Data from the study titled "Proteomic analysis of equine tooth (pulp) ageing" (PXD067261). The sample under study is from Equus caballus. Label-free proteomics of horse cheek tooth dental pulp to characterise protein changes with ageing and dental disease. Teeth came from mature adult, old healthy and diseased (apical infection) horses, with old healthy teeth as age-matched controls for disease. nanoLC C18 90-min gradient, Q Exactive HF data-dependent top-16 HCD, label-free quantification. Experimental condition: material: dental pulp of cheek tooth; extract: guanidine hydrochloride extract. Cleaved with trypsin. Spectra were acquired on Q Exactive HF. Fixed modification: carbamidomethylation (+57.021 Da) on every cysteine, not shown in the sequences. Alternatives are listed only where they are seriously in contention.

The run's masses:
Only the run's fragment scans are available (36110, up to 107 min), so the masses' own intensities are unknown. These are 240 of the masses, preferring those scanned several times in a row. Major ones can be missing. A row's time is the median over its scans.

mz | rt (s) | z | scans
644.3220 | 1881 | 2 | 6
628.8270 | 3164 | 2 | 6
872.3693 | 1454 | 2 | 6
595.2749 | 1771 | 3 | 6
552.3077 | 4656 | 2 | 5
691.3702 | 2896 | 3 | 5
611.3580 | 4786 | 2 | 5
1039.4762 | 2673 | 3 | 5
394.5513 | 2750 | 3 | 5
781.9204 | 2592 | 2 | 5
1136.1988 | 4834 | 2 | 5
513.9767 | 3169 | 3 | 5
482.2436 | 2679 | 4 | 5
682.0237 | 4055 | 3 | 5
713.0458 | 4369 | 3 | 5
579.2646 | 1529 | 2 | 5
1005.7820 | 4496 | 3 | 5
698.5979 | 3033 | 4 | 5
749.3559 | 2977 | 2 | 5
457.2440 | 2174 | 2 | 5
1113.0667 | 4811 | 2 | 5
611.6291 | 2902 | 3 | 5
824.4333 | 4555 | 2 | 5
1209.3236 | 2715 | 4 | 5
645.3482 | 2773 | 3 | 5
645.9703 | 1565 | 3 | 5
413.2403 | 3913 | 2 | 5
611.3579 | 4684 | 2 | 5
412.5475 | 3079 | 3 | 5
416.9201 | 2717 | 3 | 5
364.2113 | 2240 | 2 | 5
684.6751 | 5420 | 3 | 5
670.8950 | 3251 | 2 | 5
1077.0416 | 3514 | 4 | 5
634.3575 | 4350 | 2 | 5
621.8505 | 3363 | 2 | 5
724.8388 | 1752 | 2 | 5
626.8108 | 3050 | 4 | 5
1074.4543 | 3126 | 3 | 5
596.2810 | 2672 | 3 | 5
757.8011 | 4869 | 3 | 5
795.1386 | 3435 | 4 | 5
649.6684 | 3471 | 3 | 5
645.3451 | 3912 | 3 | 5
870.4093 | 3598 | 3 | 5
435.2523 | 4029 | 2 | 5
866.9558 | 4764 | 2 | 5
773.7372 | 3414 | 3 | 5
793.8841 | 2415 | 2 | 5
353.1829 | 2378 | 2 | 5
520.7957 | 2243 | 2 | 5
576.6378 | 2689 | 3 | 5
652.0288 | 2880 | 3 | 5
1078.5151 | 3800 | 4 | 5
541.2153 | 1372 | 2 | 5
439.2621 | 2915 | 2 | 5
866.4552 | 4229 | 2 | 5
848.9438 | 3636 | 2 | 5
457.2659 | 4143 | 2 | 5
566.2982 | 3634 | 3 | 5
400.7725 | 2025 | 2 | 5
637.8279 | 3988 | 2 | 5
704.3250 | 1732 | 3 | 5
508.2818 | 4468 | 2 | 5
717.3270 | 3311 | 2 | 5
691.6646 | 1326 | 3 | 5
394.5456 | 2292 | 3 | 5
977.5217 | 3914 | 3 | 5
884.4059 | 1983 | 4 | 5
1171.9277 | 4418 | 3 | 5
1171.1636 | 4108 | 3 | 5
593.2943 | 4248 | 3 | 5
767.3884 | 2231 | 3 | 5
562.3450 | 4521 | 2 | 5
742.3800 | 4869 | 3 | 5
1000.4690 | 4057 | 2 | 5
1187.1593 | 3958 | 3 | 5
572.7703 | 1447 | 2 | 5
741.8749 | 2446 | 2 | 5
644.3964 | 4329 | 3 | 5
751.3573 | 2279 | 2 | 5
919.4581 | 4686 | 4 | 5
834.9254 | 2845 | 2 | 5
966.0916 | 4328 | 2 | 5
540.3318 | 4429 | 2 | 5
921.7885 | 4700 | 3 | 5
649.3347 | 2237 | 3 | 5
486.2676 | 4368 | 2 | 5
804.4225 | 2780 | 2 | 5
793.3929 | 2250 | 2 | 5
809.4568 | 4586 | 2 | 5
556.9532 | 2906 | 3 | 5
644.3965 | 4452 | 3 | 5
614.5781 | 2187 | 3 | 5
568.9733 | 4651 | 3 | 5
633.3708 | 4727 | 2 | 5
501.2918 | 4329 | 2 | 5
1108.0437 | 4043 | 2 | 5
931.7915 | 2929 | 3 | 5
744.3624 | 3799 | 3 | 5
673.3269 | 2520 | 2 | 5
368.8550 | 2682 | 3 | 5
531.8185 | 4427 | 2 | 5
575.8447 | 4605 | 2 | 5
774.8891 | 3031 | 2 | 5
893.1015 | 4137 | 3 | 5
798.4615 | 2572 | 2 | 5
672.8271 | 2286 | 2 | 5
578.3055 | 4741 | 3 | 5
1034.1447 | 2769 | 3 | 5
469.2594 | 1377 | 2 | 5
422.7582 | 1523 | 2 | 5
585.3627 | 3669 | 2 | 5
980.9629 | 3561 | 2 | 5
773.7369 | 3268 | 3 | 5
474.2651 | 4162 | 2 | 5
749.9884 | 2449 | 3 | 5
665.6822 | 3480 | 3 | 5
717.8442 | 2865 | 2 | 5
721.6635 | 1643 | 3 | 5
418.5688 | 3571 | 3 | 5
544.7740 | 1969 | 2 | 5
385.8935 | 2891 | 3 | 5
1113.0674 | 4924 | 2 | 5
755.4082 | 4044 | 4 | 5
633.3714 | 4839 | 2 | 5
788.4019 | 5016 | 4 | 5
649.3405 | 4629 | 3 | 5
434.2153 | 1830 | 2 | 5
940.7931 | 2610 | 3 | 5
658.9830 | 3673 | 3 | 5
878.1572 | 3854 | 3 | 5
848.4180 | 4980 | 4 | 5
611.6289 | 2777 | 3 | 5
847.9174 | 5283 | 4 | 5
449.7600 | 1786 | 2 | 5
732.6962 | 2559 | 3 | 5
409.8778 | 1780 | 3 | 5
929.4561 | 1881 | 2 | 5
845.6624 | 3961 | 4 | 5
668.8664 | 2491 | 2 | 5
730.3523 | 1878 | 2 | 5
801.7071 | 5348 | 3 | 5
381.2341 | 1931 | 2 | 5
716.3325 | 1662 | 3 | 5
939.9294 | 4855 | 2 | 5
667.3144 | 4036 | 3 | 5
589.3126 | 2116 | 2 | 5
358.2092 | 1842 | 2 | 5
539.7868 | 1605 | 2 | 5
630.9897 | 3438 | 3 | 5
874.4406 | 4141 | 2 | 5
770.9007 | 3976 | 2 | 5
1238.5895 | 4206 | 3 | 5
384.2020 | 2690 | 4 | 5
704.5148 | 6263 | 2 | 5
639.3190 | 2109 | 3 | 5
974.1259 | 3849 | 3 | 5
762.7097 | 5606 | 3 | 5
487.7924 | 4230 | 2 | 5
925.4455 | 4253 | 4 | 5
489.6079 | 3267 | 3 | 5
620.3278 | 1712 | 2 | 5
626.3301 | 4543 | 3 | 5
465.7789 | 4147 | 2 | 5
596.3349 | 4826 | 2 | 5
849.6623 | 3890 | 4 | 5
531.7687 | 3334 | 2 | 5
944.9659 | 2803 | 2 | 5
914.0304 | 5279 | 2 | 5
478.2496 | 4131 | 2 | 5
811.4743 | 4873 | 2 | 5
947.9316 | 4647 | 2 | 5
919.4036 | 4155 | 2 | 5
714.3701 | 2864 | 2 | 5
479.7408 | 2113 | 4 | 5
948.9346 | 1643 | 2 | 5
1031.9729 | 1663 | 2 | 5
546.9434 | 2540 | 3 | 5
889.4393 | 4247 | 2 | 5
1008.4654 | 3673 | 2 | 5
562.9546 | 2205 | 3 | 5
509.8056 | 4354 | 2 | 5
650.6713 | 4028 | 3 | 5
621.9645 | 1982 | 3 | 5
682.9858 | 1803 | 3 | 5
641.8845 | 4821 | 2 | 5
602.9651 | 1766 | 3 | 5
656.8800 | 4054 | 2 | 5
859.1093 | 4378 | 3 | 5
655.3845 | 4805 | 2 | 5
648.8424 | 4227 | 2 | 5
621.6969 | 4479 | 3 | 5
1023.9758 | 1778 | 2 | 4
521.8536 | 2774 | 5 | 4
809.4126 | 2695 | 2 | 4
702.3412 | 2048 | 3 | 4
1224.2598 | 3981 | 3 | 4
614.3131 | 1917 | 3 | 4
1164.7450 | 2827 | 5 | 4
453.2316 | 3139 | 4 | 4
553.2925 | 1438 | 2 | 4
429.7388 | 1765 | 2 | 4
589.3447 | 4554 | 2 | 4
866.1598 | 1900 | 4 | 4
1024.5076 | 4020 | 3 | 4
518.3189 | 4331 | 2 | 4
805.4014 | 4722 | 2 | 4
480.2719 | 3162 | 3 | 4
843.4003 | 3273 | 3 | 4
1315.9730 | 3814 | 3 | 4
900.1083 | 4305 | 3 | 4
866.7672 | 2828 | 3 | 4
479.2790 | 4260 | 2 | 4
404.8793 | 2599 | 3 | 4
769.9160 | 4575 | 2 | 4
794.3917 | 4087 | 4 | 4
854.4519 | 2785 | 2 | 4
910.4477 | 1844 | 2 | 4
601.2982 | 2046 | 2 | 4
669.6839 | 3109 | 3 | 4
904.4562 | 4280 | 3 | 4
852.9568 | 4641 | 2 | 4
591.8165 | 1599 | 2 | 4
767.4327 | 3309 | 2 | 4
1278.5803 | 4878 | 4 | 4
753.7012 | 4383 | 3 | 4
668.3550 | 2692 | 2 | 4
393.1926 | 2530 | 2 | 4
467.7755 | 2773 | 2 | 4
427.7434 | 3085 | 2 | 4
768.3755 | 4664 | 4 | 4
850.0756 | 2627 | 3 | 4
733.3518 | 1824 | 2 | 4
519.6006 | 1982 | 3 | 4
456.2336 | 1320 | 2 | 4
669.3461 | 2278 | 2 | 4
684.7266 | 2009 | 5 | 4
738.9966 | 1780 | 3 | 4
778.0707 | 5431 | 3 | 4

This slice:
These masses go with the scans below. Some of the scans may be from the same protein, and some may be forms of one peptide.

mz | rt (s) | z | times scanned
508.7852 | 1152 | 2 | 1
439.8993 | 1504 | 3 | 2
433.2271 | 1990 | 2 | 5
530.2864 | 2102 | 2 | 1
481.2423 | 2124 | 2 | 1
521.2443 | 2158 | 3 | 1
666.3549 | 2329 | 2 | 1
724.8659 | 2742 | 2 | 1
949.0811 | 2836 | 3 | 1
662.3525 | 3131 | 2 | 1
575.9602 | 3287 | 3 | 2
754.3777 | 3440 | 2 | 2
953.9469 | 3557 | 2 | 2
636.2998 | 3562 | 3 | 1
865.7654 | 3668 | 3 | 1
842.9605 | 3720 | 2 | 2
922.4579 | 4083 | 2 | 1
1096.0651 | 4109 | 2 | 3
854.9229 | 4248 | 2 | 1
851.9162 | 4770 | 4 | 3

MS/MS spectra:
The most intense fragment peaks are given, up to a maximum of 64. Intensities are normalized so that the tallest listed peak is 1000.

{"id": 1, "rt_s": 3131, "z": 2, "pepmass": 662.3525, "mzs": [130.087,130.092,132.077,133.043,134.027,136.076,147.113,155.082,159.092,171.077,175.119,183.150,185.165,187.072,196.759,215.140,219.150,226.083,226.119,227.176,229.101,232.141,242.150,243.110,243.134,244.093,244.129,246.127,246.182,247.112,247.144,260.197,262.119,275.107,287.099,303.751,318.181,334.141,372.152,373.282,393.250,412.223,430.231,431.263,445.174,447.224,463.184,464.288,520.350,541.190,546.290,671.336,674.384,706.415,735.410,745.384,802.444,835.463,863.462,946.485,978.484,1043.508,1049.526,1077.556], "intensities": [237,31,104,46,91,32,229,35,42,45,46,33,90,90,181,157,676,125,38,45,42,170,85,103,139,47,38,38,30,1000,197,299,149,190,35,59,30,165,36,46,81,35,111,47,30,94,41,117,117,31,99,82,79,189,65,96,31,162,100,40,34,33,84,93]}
Ions assigned: {"130.087": "y1-NH3", "147.113": "y1", "219.150": "a2", "247.144": "b2", "260.197": "y2", "334.141": "internal GEF", "372.152": "internal NQE", "373.282": "y3", "447.224": "internal GEFI", "463.184": "internal EGEF", "520.350": "y4", "706.415": "y6", "835.463": "y7", "946.485": "y8-NH3", "1077.556": "y9"}
Candidates:
#1 VFNQEGEFILK (almost certain, 99%)
Source protein: Tripartite motif-containing protein 2 (TRIM2, A0A3Q2LI79)

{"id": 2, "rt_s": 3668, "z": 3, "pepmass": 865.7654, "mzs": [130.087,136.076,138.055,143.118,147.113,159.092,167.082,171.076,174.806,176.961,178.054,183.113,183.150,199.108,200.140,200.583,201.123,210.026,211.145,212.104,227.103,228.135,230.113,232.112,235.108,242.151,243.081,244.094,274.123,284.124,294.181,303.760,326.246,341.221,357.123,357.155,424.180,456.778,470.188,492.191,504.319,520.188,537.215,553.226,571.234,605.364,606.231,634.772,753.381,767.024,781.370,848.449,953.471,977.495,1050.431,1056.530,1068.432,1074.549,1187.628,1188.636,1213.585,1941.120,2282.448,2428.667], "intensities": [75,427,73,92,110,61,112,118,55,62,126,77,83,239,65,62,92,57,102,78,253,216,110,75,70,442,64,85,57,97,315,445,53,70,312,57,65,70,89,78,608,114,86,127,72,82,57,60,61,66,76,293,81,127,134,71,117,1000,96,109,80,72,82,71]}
Ions assigned: {"130.087": "y1-NH3", "136.076": "immonium Y", "147.113": "y1", "183.150": "internal LP-CO", "199.108": "internal TP", "200.140": "internal QV-CO", "211.145": "internal LP", "212.104": "internal TQ-H2O", "227.103": "internal PE", "228.135": "internal QV", "230.113": "internal TQ", "232.112": "a2", "242.151": "internal QI", "243.081": "b2-NH3", "244.094": "internal EGG", "284.124": "internal PEG", "294.181": "y2", "341.221": "internal IQV", "357.123": "b3-NH3", "470.188": "internal PEGGE", "504.319": "y4", "520.188": "b4-NH3", "537.215": "b4", "571.234": "internal PEGGET", "605.364": "y5", "606.231": "b5-H2O", "848.449": "y8", "977.495": "y9", "1050.431": "b9-H2O", "1056.530": "y10-H2O", "1068.432": "b9", "1074.549": "y10", "1187.628": "y11", "1188.636": "y11 13C"}
Candidates:
#1 QMNYSTNTQIQVLPEGGETPIFK (highly likely, 90%)
Source protein: Scinderin (SCIN, A0A3Q2KS36)

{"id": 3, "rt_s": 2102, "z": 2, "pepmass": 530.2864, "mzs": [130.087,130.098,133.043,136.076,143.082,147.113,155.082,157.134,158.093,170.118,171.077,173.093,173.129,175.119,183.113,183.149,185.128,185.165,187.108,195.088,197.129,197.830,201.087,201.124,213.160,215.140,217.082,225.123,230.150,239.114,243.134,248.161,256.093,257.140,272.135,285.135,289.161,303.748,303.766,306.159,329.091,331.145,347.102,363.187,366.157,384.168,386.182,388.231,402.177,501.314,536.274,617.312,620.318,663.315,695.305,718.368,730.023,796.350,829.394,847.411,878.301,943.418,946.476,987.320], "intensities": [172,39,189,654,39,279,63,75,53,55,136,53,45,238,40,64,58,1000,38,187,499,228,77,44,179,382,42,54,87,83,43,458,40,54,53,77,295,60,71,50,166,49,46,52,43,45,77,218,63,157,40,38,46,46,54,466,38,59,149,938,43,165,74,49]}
Ions assigned: {"133.043": "immonium C(cam)", "158.093": "y1-NH3", "175.119": "y1", "185.165": "a2", "213.160": "b2", "272.135": "y3-NH3", "289.161": "y3", "329.091": "internal EGC-H2O", "331.145": "internal GCL", "347.102": "internal EGC", "388.231": "y4", "501.314": "y5", "718.368": "y7", "829.394": "y8-H2O", "847.411": "y8", "946.476": "y9"}
Candidates:
#1 LVEGCLVGGR (almost certain, 99%)
Source protein: NADH dehydrogenase [ubiquinone] flavoprotein 1, mitochondrial (NDUFV1, A0A9L0R3F8)
Likely co-fragmented peptide: EIYTHFTCATDTK/3 at m/z 529.58, with y1 147.113, b2 243.134, y2 248.161, y3 363.187, y6 695.305, y7 796.350, y8 943.418

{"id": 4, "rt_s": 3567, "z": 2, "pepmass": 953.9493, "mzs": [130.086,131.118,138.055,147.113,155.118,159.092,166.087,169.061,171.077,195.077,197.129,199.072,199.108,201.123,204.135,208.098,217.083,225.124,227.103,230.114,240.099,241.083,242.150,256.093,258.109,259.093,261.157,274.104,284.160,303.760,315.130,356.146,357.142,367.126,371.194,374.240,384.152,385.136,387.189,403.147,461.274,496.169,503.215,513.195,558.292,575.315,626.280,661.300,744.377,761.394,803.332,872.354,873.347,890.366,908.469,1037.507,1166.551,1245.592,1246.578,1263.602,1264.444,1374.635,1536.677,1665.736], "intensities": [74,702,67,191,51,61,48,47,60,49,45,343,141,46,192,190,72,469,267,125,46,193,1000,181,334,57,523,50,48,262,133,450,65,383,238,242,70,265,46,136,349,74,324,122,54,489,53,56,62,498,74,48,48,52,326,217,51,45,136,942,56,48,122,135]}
Ions assigned: {"130.086": "y1-NH3", "147.113": "y1", "159.092": "immonium W", "199.072": "internal SE-H2O", "199.108": "internal EP-CO", "201.123": "internal SL", "204.135": "y2", "217.083": "internal SE", "225.124": "b2-NH3", "227.103": "internal EP", "230.114": "internal QE-CO", "240.099": "internal QE-H2O", "241.083": "internal EE-H2O", "242.150": "b2", "256.093": "internal EGS-H2O", "258.109": "internal QE", "259.093": "internal EE", "261.157": "y3", "274.104": "internal EGS", "315.130": "internal QEG", "356.146": "internal EPE", "371.194": "b3", "374.240": "y4", "403.147": "internal EGSE", "461.274": "y5", "503.215": "internal PEEF", "558.292": "y6-NH3", "575.315": "y6", "626.280": "b6-H2O", "761.394": "y7", "803.332": "internal PEEFWN", "908.469": "y8", "1037.507": "y9", "1166.551": "y10", "1245.592": "y11-H2O", "1246.578": "y11-NH3", "1263.602": "y11", "1374.635": "y12-H2O", "1665.736": "y15"}
Candidates:
#1 IQEGSEPEEFWNSLGGK (almost certain, 99%)
Source protein: Scinderin (SCIN, A0A3Q2KS36)

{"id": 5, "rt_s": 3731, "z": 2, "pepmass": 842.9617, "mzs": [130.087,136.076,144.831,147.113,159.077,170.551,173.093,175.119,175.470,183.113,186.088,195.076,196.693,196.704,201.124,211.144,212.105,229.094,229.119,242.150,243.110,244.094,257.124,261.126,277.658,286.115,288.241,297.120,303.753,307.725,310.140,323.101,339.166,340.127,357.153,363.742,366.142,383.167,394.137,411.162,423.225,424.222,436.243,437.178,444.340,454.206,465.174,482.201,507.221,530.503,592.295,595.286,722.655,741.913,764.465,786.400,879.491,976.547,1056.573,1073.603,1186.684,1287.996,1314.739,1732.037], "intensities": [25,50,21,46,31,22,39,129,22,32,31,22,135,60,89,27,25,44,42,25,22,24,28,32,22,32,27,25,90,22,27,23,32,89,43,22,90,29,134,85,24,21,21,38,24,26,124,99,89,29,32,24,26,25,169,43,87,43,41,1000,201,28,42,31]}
Ions assigned: {"136.076": "immonium Y", "175.119": "y1", "183.113": "internal LS-H2O", "186.088": "internal AN", "201.124": "internal LS", "211.144": "internal LP", "229.094": "internal NN", "229.119": "internal DL", "242.150": "internal GAL", "243.110": "internal NGA", "257.124": "b3", "286.115": "internal NNG", "310.140": "internal PPD", "357.153": "internal ANNG", "411.162": "b5-NH3", "423.225": "internal LPPD", "482.201": "b6-NH3", "595.286": "b7-NH3", "764.465": "y6", "879.491": "y7", "976.547": "y8", "1056.573": "y9-NH3", "1073.603": "y9", "1186.684": "y10", "1314.739": "y12"}
Candidates:
#1 AANNGALPPDLSYIIR (highly likely, 90%)
Source protein: Cytochrome c1, heme protein, mitochondrial (CYC1, A0A9L0R7C9)

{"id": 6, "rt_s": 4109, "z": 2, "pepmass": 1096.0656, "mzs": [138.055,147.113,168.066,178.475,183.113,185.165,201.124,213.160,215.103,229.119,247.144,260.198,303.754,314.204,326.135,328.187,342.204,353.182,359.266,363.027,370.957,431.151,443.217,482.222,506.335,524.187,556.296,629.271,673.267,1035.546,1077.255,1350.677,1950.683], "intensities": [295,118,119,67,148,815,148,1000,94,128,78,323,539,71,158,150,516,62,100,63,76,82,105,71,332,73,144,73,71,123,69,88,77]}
Ions assigned: {"147.113": "y1", "183.113": "internal SL-H2O", "185.165": "a2", "201.124": "internal SL", "213.160": "b2", "215.103": "internal VD", "229.119": "internal VE", "247.144": "internal VF", "260.198": "y2", "314.204": "a3", "328.187": "internal VEV", "342.204": "b3", "359.266": "y3", "431.151": "internal NSND", "443.217": "internal VEVD", "506.335": "y4", "556.296": "b5", "1035.546": "y9"}
Candidates:
#1 IVEVDVDADSLNSNDVFVLK (highly likely, 90%)
Source protein: Scinderin (SCIN, A0A3Q2KS36)

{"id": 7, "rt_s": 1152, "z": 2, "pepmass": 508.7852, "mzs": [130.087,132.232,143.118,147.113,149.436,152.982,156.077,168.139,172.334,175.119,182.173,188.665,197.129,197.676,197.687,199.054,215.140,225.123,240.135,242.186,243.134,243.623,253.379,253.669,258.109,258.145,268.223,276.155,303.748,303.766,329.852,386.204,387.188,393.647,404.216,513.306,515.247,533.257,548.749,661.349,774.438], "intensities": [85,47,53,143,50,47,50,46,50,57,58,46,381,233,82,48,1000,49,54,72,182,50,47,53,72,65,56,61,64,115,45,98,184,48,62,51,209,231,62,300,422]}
Ions assigned: {"130.087": "y1-NH3", "147.113": "y1", "215.140": "a2", "225.123": "b2-H2O", "242.186": "internal LK", "243.134": "b2", "258.109": "internal EQ", "258.145": "y2-H2O", "276.155": "y2", "386.204": "y3-H2O", "387.188": "y3-NH3", "404.216": "y3", "515.247": "y4-H2O", "533.257": "y4", "661.349": "y5", "774.438": "y6"}
Candidates:
#1 EILKEQEK (almost certain, 98%)
Source protein: protein deglycase (PARK7, F6WPB4)

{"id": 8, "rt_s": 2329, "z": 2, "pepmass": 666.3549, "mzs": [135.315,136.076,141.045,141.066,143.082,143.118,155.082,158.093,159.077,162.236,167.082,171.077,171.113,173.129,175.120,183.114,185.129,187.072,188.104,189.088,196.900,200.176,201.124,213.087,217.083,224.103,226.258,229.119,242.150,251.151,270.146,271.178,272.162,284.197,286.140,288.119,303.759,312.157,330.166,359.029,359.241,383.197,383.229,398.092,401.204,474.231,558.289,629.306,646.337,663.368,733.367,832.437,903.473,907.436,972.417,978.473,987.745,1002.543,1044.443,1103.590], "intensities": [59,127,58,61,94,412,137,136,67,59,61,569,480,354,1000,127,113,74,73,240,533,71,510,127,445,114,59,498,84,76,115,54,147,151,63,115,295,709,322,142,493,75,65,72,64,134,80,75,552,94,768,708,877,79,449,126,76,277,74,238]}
Ions assigned: {"143.118": "internal VA-CO", "158.093": "y1-NH3", "171.113": "internal VA", "175.120": "y1", "201.124": "a2", "229.119": "b2", "272.162": "internal TVA", "286.140": "internal SPT", "312.157": "b3-H2O", "330.166": "b3", "401.204": "internal ETVA", "629.306": "y5-NH3", "646.337": "y5", "733.367": "y6", "832.437": "y7", "903.473": "y8", "1002.543": "y9", "1103.590": "y10"}
Candidates:
#1 VETVAVSPTICR (almost certain, 99%)
Source protein: NADH dehydrogenase [ubiquinone] flavoprotein 1, mitochondrial (NDUFV1, A0A9L0R3F8)

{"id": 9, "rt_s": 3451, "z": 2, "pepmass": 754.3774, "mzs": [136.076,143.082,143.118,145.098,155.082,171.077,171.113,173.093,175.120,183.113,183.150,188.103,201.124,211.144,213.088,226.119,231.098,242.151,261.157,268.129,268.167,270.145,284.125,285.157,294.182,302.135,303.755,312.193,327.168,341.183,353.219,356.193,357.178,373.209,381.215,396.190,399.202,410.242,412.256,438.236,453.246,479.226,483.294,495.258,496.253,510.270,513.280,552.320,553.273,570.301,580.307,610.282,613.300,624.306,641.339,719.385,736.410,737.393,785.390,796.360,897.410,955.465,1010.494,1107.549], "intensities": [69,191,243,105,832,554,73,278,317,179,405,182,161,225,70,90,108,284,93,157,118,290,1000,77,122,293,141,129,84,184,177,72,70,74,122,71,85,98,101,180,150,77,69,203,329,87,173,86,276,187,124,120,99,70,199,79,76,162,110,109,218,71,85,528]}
Ions assigned: {"145.098": "a2", "155.082": "b2-H2O", "173.093": "b2", "261.157": "y2", "284.125": "b3-H2O", "294.182": "internal PLT-H2O", "302.135": "b3", "312.193": "internal PLT", "495.258": "y4", "610.282": "y5", "613.300": "internal PLTWD", "796.360": "y6", "897.410": "y7", "1010.494": "y8", "1107.549": "y9"}
Candidates:
#1 ATEVPLTWDSFNK (almost certain, 99%)
Source protein: Scinderin (SCIN, A0A3Q2KS36)

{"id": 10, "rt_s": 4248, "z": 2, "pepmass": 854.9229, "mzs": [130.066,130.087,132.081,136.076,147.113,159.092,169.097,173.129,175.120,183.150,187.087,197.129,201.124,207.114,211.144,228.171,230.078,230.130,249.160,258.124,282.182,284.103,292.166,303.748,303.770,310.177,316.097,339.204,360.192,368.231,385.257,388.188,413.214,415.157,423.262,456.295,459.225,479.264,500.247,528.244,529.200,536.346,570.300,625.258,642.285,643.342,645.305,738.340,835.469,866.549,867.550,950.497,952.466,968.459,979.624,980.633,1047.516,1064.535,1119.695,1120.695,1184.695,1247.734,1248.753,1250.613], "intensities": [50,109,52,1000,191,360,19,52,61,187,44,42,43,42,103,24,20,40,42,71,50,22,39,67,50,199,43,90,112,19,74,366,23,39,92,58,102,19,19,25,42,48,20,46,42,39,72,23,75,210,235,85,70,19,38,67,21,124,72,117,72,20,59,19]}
Ions assigned: {"130.087": "y1-NH3", "136.076": "immonium Y", "147.113": "y1", "159.092": "immonium W", "197.129": "a2", "207.114": "b2-H2O", "230.078": "internal ND", "230.130": "internal AW-CO", "258.124": "internal AW", "292.166": "y2-H2O", "310.177": "y2", "360.192": "a3", "388.188": "b3", "413.214": "internal GNQI", "415.157": "internal DGNQ", "423.262": "y3", "459.225": "b4", "536.346": "y4", "645.305": "b5", "835.469": "y7", "950.497": "y8", "1047.516": "y9-NH3", "1064.535": "y9", "1250.613": "y10"}
Candidates:
#1 [-17.0265]-QLYAWNDGNQIIYK (almost certain, 99%)
Source protein: Olfactomedin like 1 (OLFML1, F6QLR9)
Likely co-fragmented peptide: IAPLQGM[+15.9949]LPSLLAPLR/2 at m/z 853.51, with y1 175.120, b3 282.182, y3 385.257, y4 456.295, y8 866.549

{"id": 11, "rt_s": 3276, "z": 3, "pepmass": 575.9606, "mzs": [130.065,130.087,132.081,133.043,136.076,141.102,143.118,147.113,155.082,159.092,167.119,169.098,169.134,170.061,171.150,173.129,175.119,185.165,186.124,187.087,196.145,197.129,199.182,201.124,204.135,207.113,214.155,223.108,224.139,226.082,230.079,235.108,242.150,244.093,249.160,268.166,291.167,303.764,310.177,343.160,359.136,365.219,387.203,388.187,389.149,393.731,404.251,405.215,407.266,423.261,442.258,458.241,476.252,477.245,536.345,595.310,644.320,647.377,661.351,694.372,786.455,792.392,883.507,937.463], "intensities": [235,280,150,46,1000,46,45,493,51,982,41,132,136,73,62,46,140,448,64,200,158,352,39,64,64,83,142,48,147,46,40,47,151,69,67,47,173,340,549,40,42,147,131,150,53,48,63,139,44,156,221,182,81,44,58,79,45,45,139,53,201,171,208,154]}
Relative to scan 10, this peptide measures about 17.03 Da heavier. Shared peaks include that scan's y1, y2, y3 and y4. Moved by the same mass: that scan's b3 to 405.215, b4 to 476.252.
Ions assigned: {"130.087": "y1-NH3", "136.076": "immonium Y", "147.113": "y1", "159.092": "immonium W", "207.113": "internal YA-CO", "214.155": "a2", "224.139": "b2-H2O", "230.079": "internal ND", "235.108": "internal YA", "242.150": "b2", "310.177": "y2", "387.203": "b3-H2O", "388.187": "b3-NH3", "405.215": "b3", "423.261": "y3", "458.241": "b4-H2O", "476.252": "b4", "536.345": "y4", "644.320": "b5-H2O", "647.377": "y5-NH3"}
Candidates:
#1 QLYAWNDGNQIIYK (almost certain, 99%)
Source protein: Olfactomedin like 1 (OLFML1, F6QLR9)

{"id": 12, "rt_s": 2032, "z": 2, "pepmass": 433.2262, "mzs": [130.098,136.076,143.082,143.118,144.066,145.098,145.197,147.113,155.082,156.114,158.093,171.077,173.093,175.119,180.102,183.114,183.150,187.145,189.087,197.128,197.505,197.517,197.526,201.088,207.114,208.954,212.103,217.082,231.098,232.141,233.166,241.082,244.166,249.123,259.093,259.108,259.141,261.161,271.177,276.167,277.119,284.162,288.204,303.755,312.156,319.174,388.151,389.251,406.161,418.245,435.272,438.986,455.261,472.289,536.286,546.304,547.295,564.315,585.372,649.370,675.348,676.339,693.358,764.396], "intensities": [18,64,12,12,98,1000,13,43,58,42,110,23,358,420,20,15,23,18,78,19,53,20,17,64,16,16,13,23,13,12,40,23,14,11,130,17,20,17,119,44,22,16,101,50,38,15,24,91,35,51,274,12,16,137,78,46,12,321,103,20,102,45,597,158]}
Ions assigned: {"145.098": "a2", "155.082": "b2-H2O", "158.093": "y1-NH3", "173.093": "b2", "175.119": "y1", "201.088": "internal AE", "231.098": "internal EE-CO", "233.166": "internal FL-CO", "241.082": "internal EE-H2O", "249.123": "internal EF-CO", "259.093": "internal EE", "259.108": "internal EF-H2O", "261.161": "internal FL", "271.177": "y2-NH3", "277.119": "internal EF", "288.204": "y2", "388.151": "internal EEF-H2O", "406.161": "internal EEF", "418.245": "y3-NH3", "435.272": "y3", "546.304": "y4-H2O", "564.315": "y4", "675.348": "y5-H2O", "676.339": "y5-NH3", "693.358": "y5", "764.396": "y6"}
Candidates:
#1 TAEEFLR (almost certain, 99%)
Source protein: Scinderin (SCIN, A0A3Q2KS36)

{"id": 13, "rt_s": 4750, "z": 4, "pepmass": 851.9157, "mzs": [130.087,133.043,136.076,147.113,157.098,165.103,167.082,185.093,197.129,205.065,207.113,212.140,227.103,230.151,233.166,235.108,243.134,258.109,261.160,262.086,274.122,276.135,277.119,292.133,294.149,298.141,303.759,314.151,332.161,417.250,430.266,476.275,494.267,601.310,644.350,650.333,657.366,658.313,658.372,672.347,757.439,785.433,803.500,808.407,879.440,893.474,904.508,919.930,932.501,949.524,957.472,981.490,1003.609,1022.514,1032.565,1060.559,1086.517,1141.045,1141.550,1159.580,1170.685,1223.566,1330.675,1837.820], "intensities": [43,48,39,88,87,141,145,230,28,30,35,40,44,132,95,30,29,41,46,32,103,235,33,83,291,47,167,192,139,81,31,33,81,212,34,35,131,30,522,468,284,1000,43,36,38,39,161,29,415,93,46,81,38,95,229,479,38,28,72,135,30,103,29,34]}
Ions assigned: {"130.087": "y1-NH3", "147.113": "y1", "157.098": "internal PS-CO", "167.082": "internal PS-H2O", "185.093": "internal PS", "205.065": "internal GM[+15.9949]", "207.113": "internal SF-CO", "227.103": "internal PE", "230.151": "y2-CH4SO", "233.166": "internal LF-CO", "235.108": "internal SF", "261.160": "internal LF", "276.135": "internal FQ", "277.119": "y2-NH3", "294.149": "y2", "298.141": "internal APE", "314.151": "internal PSF-H2O", "332.161": "internal PSF", "430.266": "y4-CH4SO", "494.267": "y4", "601.310": "b5", "644.350": "a6", "672.347": "b6", "757.439": "a7", "785.433": "b7", "893.474": "y8-CH4SO", "904.508": "a8", "932.501": "b8", "957.472": "y8", "1022.514": "y9-CH4SO", "1032.565": "a9", "1060.559": "b9", "1086.517": "y9", "1159.580": "y10-CH4SO", "1223.566": "y10"}
Candidates:
#1 FRAPEALFQPSFLGM[+15.9949]ESSGIHETTFNSIM[+15.9949]K (highly likely, 90%)
Source protein: a variant or close relative of Actin, cytoplasmic 1 (ACTB, P60708)

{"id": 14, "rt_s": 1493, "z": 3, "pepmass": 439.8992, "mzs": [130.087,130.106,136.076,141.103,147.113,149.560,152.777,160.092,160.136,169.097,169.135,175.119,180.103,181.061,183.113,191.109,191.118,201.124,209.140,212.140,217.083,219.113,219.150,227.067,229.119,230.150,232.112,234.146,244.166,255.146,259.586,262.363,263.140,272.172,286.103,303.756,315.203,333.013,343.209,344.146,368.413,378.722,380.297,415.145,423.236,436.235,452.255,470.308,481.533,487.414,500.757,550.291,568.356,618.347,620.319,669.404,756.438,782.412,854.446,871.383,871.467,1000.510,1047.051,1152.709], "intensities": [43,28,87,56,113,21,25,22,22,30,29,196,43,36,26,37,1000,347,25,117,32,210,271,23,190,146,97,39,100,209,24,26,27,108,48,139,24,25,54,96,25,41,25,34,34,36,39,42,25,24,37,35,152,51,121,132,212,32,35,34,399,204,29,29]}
Ions assigned: {"141.103": "internal PA-CO", "169.097": "internal PA", "175.119": "y1", "191.118": "a2", "201.124": "internal VE-CO", "212.140": "internal TK-H2O", "219.113": "b2", "229.119": "internal VE", "230.150": "internal TK", "255.146": "y2-NH3", "272.172": "y2", "343.209": "y3", "344.146": "internal VED", "378.722": "y7(2+)", "423.236": "y4-NH3", "436.235": "y8(2+)", "500.757": "y9(2+)", "550.291": "y10(2+)", "568.356": "y5", "669.404": "y6", "756.438": "y7", "871.467": "y8", "1000.510": "y9"}
Candidates:
#1 AFVEDSTKPAPR (almost certain, 99%)
Source protein: Olfactomedin like 1 (OLFML1, F6QLR9)

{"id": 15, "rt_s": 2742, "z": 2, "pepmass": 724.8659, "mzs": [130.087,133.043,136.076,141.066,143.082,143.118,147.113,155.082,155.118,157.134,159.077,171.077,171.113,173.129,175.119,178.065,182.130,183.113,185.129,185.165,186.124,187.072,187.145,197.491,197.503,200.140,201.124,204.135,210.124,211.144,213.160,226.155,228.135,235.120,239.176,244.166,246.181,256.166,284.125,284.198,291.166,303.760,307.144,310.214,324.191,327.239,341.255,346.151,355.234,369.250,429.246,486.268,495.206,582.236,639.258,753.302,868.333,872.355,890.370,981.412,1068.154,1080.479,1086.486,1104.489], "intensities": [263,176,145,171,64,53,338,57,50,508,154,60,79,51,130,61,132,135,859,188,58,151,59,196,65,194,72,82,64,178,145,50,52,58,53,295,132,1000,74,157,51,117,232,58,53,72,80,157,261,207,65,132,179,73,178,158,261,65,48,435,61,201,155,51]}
Ions assigned: {"130.087": "y1-NH3", "133.043": "immonium C(cam)", "143.082": "internal AA", "147.113": "y1", "157.134": "a2", "185.129": "b2", "185.165": "internal LV-CO", "213.160": "internal LV", "256.166": "b3", "284.198": "internal ALV", "307.144": "y2", "341.255": "a4", "355.234": "internal AALV", "369.250": "b4", "495.206": "y4", "582.236": "y5", "639.258": "y6", "753.302": "y7", "868.333": "y8", "981.412": "y9", "1080.479": "y10"}
Candidates:
#1 IAALVIDNGSGMCK (almost certain, 99%)
Source protein: a variant or close relative of Actin, cytoplasmic 1 (ACTB, P60708)

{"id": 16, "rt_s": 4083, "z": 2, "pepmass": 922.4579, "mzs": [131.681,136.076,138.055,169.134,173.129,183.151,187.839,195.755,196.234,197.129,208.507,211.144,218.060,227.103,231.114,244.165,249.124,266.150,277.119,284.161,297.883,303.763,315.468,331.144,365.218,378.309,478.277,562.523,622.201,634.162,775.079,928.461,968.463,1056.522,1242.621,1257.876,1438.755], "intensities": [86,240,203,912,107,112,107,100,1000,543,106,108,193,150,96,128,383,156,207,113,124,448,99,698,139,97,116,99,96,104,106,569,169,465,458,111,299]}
Ions assigned: {"249.124": "a2", "266.150": "internal PVS-H2O", "277.119": "b2", "284.161": "internal PVS", "928.461": "y8", "1056.522": "y9", "1242.621": "y11", "1438.755": "y13"}
Candidates:
#1 FEEPVSVQGPGTFFFR (highly likely, 90%)
Source protein: Plexin-B2 (PLXNB2, A0A3Q2HFV7)

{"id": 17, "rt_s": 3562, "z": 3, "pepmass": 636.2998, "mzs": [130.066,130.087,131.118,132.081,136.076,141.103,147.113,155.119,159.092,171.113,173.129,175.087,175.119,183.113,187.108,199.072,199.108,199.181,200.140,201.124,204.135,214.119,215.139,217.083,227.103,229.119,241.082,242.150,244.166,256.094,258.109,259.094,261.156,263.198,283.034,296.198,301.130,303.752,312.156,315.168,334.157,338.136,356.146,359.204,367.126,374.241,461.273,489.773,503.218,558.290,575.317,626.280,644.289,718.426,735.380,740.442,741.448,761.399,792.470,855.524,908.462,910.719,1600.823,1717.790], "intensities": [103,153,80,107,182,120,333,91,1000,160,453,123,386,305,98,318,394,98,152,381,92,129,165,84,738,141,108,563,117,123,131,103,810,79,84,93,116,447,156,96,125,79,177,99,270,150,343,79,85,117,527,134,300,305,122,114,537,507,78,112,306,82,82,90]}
Same neutral mass as scan 4, in a different charge state and at about the same time. Recurring here: that scan's y1, y2, y3, y4, y5, y6, y7 and y8.
Ions assigned: {"130.087": "y1-NH3", "147.113": "y1", "159.092": "immonium W", "187.108": "y2-NH3", "204.135": "y2", "242.150": "b2", "261.156": "y3", "315.168": "internal NSL", "338.136": "internal EPE-H2O", "356.146": "internal EPE", "374.241": "y4", "461.273": "y5", "503.218": "internal PEEF", "558.290": "y6-NH3", "575.317": "y6", "626.280": "b6-H2O", "644.289": "b6", "761.399": "y7", "908.462": "y8"}
Candidates:
#1 IQEGSEPEEFWNSLGGK (almost certain, 99%)
Source protein: Scinderin (SCIN, A0A3Q2KS36)

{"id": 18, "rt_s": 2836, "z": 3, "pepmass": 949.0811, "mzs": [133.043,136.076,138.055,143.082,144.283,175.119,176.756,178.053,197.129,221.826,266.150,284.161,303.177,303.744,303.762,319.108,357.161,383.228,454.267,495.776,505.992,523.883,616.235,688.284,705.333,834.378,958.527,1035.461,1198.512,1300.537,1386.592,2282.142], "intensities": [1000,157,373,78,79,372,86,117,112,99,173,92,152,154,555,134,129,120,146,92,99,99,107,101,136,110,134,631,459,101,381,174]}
Ions assigned: {"133.043": "immonium C(cam)", "136.076": "immonium Y", "175.119": "y1", "266.150": "internal PSV-H2O", "284.161": "internal PSV", "303.177": "y2", "319.108": "b3", "357.161": "internal PVC", "383.228": "internal PSVV", "454.267": "internal PSVVA", "616.235": "internal PVCGSD", "705.333": "y5", "834.378": "y6", "1035.461": "y8", "1198.512": "y9", "1386.592": "y11"}
Candidates:
#1 SACPSVVAPVCGSDASTYSNECELQR selected as M+1 (highly likely, 90%)
Source protein: Agrin (AGRN, A0A3Q2I311)

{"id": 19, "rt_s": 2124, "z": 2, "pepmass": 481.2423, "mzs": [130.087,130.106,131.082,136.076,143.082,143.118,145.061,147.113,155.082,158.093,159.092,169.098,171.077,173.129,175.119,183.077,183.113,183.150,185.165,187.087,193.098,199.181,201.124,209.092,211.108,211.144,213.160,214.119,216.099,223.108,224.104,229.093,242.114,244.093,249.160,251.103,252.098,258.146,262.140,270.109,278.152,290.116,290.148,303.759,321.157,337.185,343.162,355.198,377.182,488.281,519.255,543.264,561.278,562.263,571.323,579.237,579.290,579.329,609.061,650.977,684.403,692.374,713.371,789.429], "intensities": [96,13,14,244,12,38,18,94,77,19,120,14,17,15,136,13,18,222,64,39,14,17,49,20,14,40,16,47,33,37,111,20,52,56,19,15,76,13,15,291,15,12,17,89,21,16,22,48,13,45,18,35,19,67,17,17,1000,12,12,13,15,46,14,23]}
Ions assigned: {"136.076": "immonium Y", "145.061": "a2", "155.082": "internal GP", "158.093": "y1-NH3", "175.119": "y1", "183.150": "internal PL-CO", "211.144": "internal PL", "223.108": "internal SY-CO", "242.114": "a3", "251.103": "internal SY", "252.098": "b3-H2O", "270.109": "b3", "290.148": "y5(2+)", "321.157": "y2-NH3", "355.198": "internal LPGS", "519.255": "b6-H2O", "561.278": "y5-H2O", "562.263": "y5-NH3", "579.290": "y5", "692.374": "y6", "789.429": "y7"}
Candidates:
#1 DGPLPGSYR (almost certain, 99%)
Source protein: Carbonic anhydrase (CA1, F6ZBG0)

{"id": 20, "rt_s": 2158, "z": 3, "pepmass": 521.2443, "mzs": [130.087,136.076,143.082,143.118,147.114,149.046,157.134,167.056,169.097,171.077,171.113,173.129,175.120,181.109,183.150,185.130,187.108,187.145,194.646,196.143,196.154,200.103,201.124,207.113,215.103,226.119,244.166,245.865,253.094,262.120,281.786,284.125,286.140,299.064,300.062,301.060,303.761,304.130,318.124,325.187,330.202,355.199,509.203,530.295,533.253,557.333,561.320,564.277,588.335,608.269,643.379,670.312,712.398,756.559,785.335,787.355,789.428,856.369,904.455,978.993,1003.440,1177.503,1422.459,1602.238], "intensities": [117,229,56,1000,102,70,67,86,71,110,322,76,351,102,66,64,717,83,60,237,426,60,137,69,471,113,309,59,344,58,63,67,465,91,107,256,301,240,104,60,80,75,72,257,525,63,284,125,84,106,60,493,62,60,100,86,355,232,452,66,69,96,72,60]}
Ions assigned: {"143.118": "a2", "171.113": "b2", "175.120": "y1", "286.140": "b3", "533.253": "y4", "670.312": "y5", "785.335": "y6", "856.369": "y7", "1003.440": "y8", "1177.503": "y10"}
Candidates:
#1 AVDVSSFADHPCTR (almost certain, 99%)
Source protein: Agrin (AGRN, A0A3Q2I311)

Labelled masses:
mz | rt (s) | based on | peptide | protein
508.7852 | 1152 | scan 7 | EILKEQEK | PARK7
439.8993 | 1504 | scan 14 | AFVEDSTKPAPR | OLFML1
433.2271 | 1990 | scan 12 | TAEEFLR | SCIN
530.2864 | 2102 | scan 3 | LVEGCLVGGR | NDUFV1
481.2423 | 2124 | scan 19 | DGPLPGSYR | CA1
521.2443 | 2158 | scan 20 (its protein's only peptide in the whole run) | AVDVSSFADHPCTR | AGRN (rests on one peptide)
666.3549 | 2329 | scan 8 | VETVAVSPTICR | NDUFV1
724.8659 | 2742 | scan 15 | IAALVIDNGSGMCK | a variant or close relative of ACTB
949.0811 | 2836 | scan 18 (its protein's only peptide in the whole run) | SACPSVVAPVCGSDASTYSNECELQR selected as M+1 | AGRN (rests on one peptide)
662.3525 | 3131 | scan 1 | VFNQEGEFILK | TRIM2
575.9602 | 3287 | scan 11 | QLYAWNDGNQIIYK | OLFML1
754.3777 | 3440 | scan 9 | ATEVPLTWDSFNK | SCIN
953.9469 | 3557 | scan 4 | IQEGSEPEEFWNSLGGK | SCIN
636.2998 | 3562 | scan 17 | IQEGSEPEEFWNSLGGK | SCIN
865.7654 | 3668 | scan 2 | QMNYSTNTQIQVLPEGGETPIFK | SCIN
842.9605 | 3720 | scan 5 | AANNGALPPDLSYIIR | CYC1
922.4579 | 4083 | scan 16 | FEEPVSVQGPGTFFFR | PLXNB2
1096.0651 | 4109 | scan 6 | IVEVDVDADSLNSNDVFVLK | SCIN
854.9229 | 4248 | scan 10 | [-17.0265]-QLYAWNDGNQIIYK | OLFML1
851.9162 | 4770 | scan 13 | FRAPEALFQPSFLGM[+15.9949]ESSGIHETTFNSIM[+15.9949]K | a variant or close relative of ACTB

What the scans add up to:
- Scans 2, 4, 6, 9, 12 and 17: 5 peptides of Scinderin (SCIN, A0A3Q2KS36). These scans cover residues 150-162, 312-341, 525-544 and 580-596 of its 714 residues.
- Scans 3 and 8: 2 peptides of NADH dehydrogenase [ubiquinone] flavoprotein 1, mitochondrial (NDUFV1, A0A9L0R3F8). These scans cover residues 138-147 and 245-256 of its 538 residues.
- Scans 10, 11 and 14: 2 peptides of Olfactomedin like 1 (OLFML1, F6QLR9). These scans cover residues 207-218 and 392-405 of its 415 residues.
- Scans 13 and 15: 2 peptides of Actin, cytoplasmic 1 (ACTB, P60708) or of its close relatives.
- Scans 18 and 20: 2 peptides of Agrin (AGRN, A0A3Q2I311). These scans cover residues 202-227 and 1814-1827 of its 2052 residues.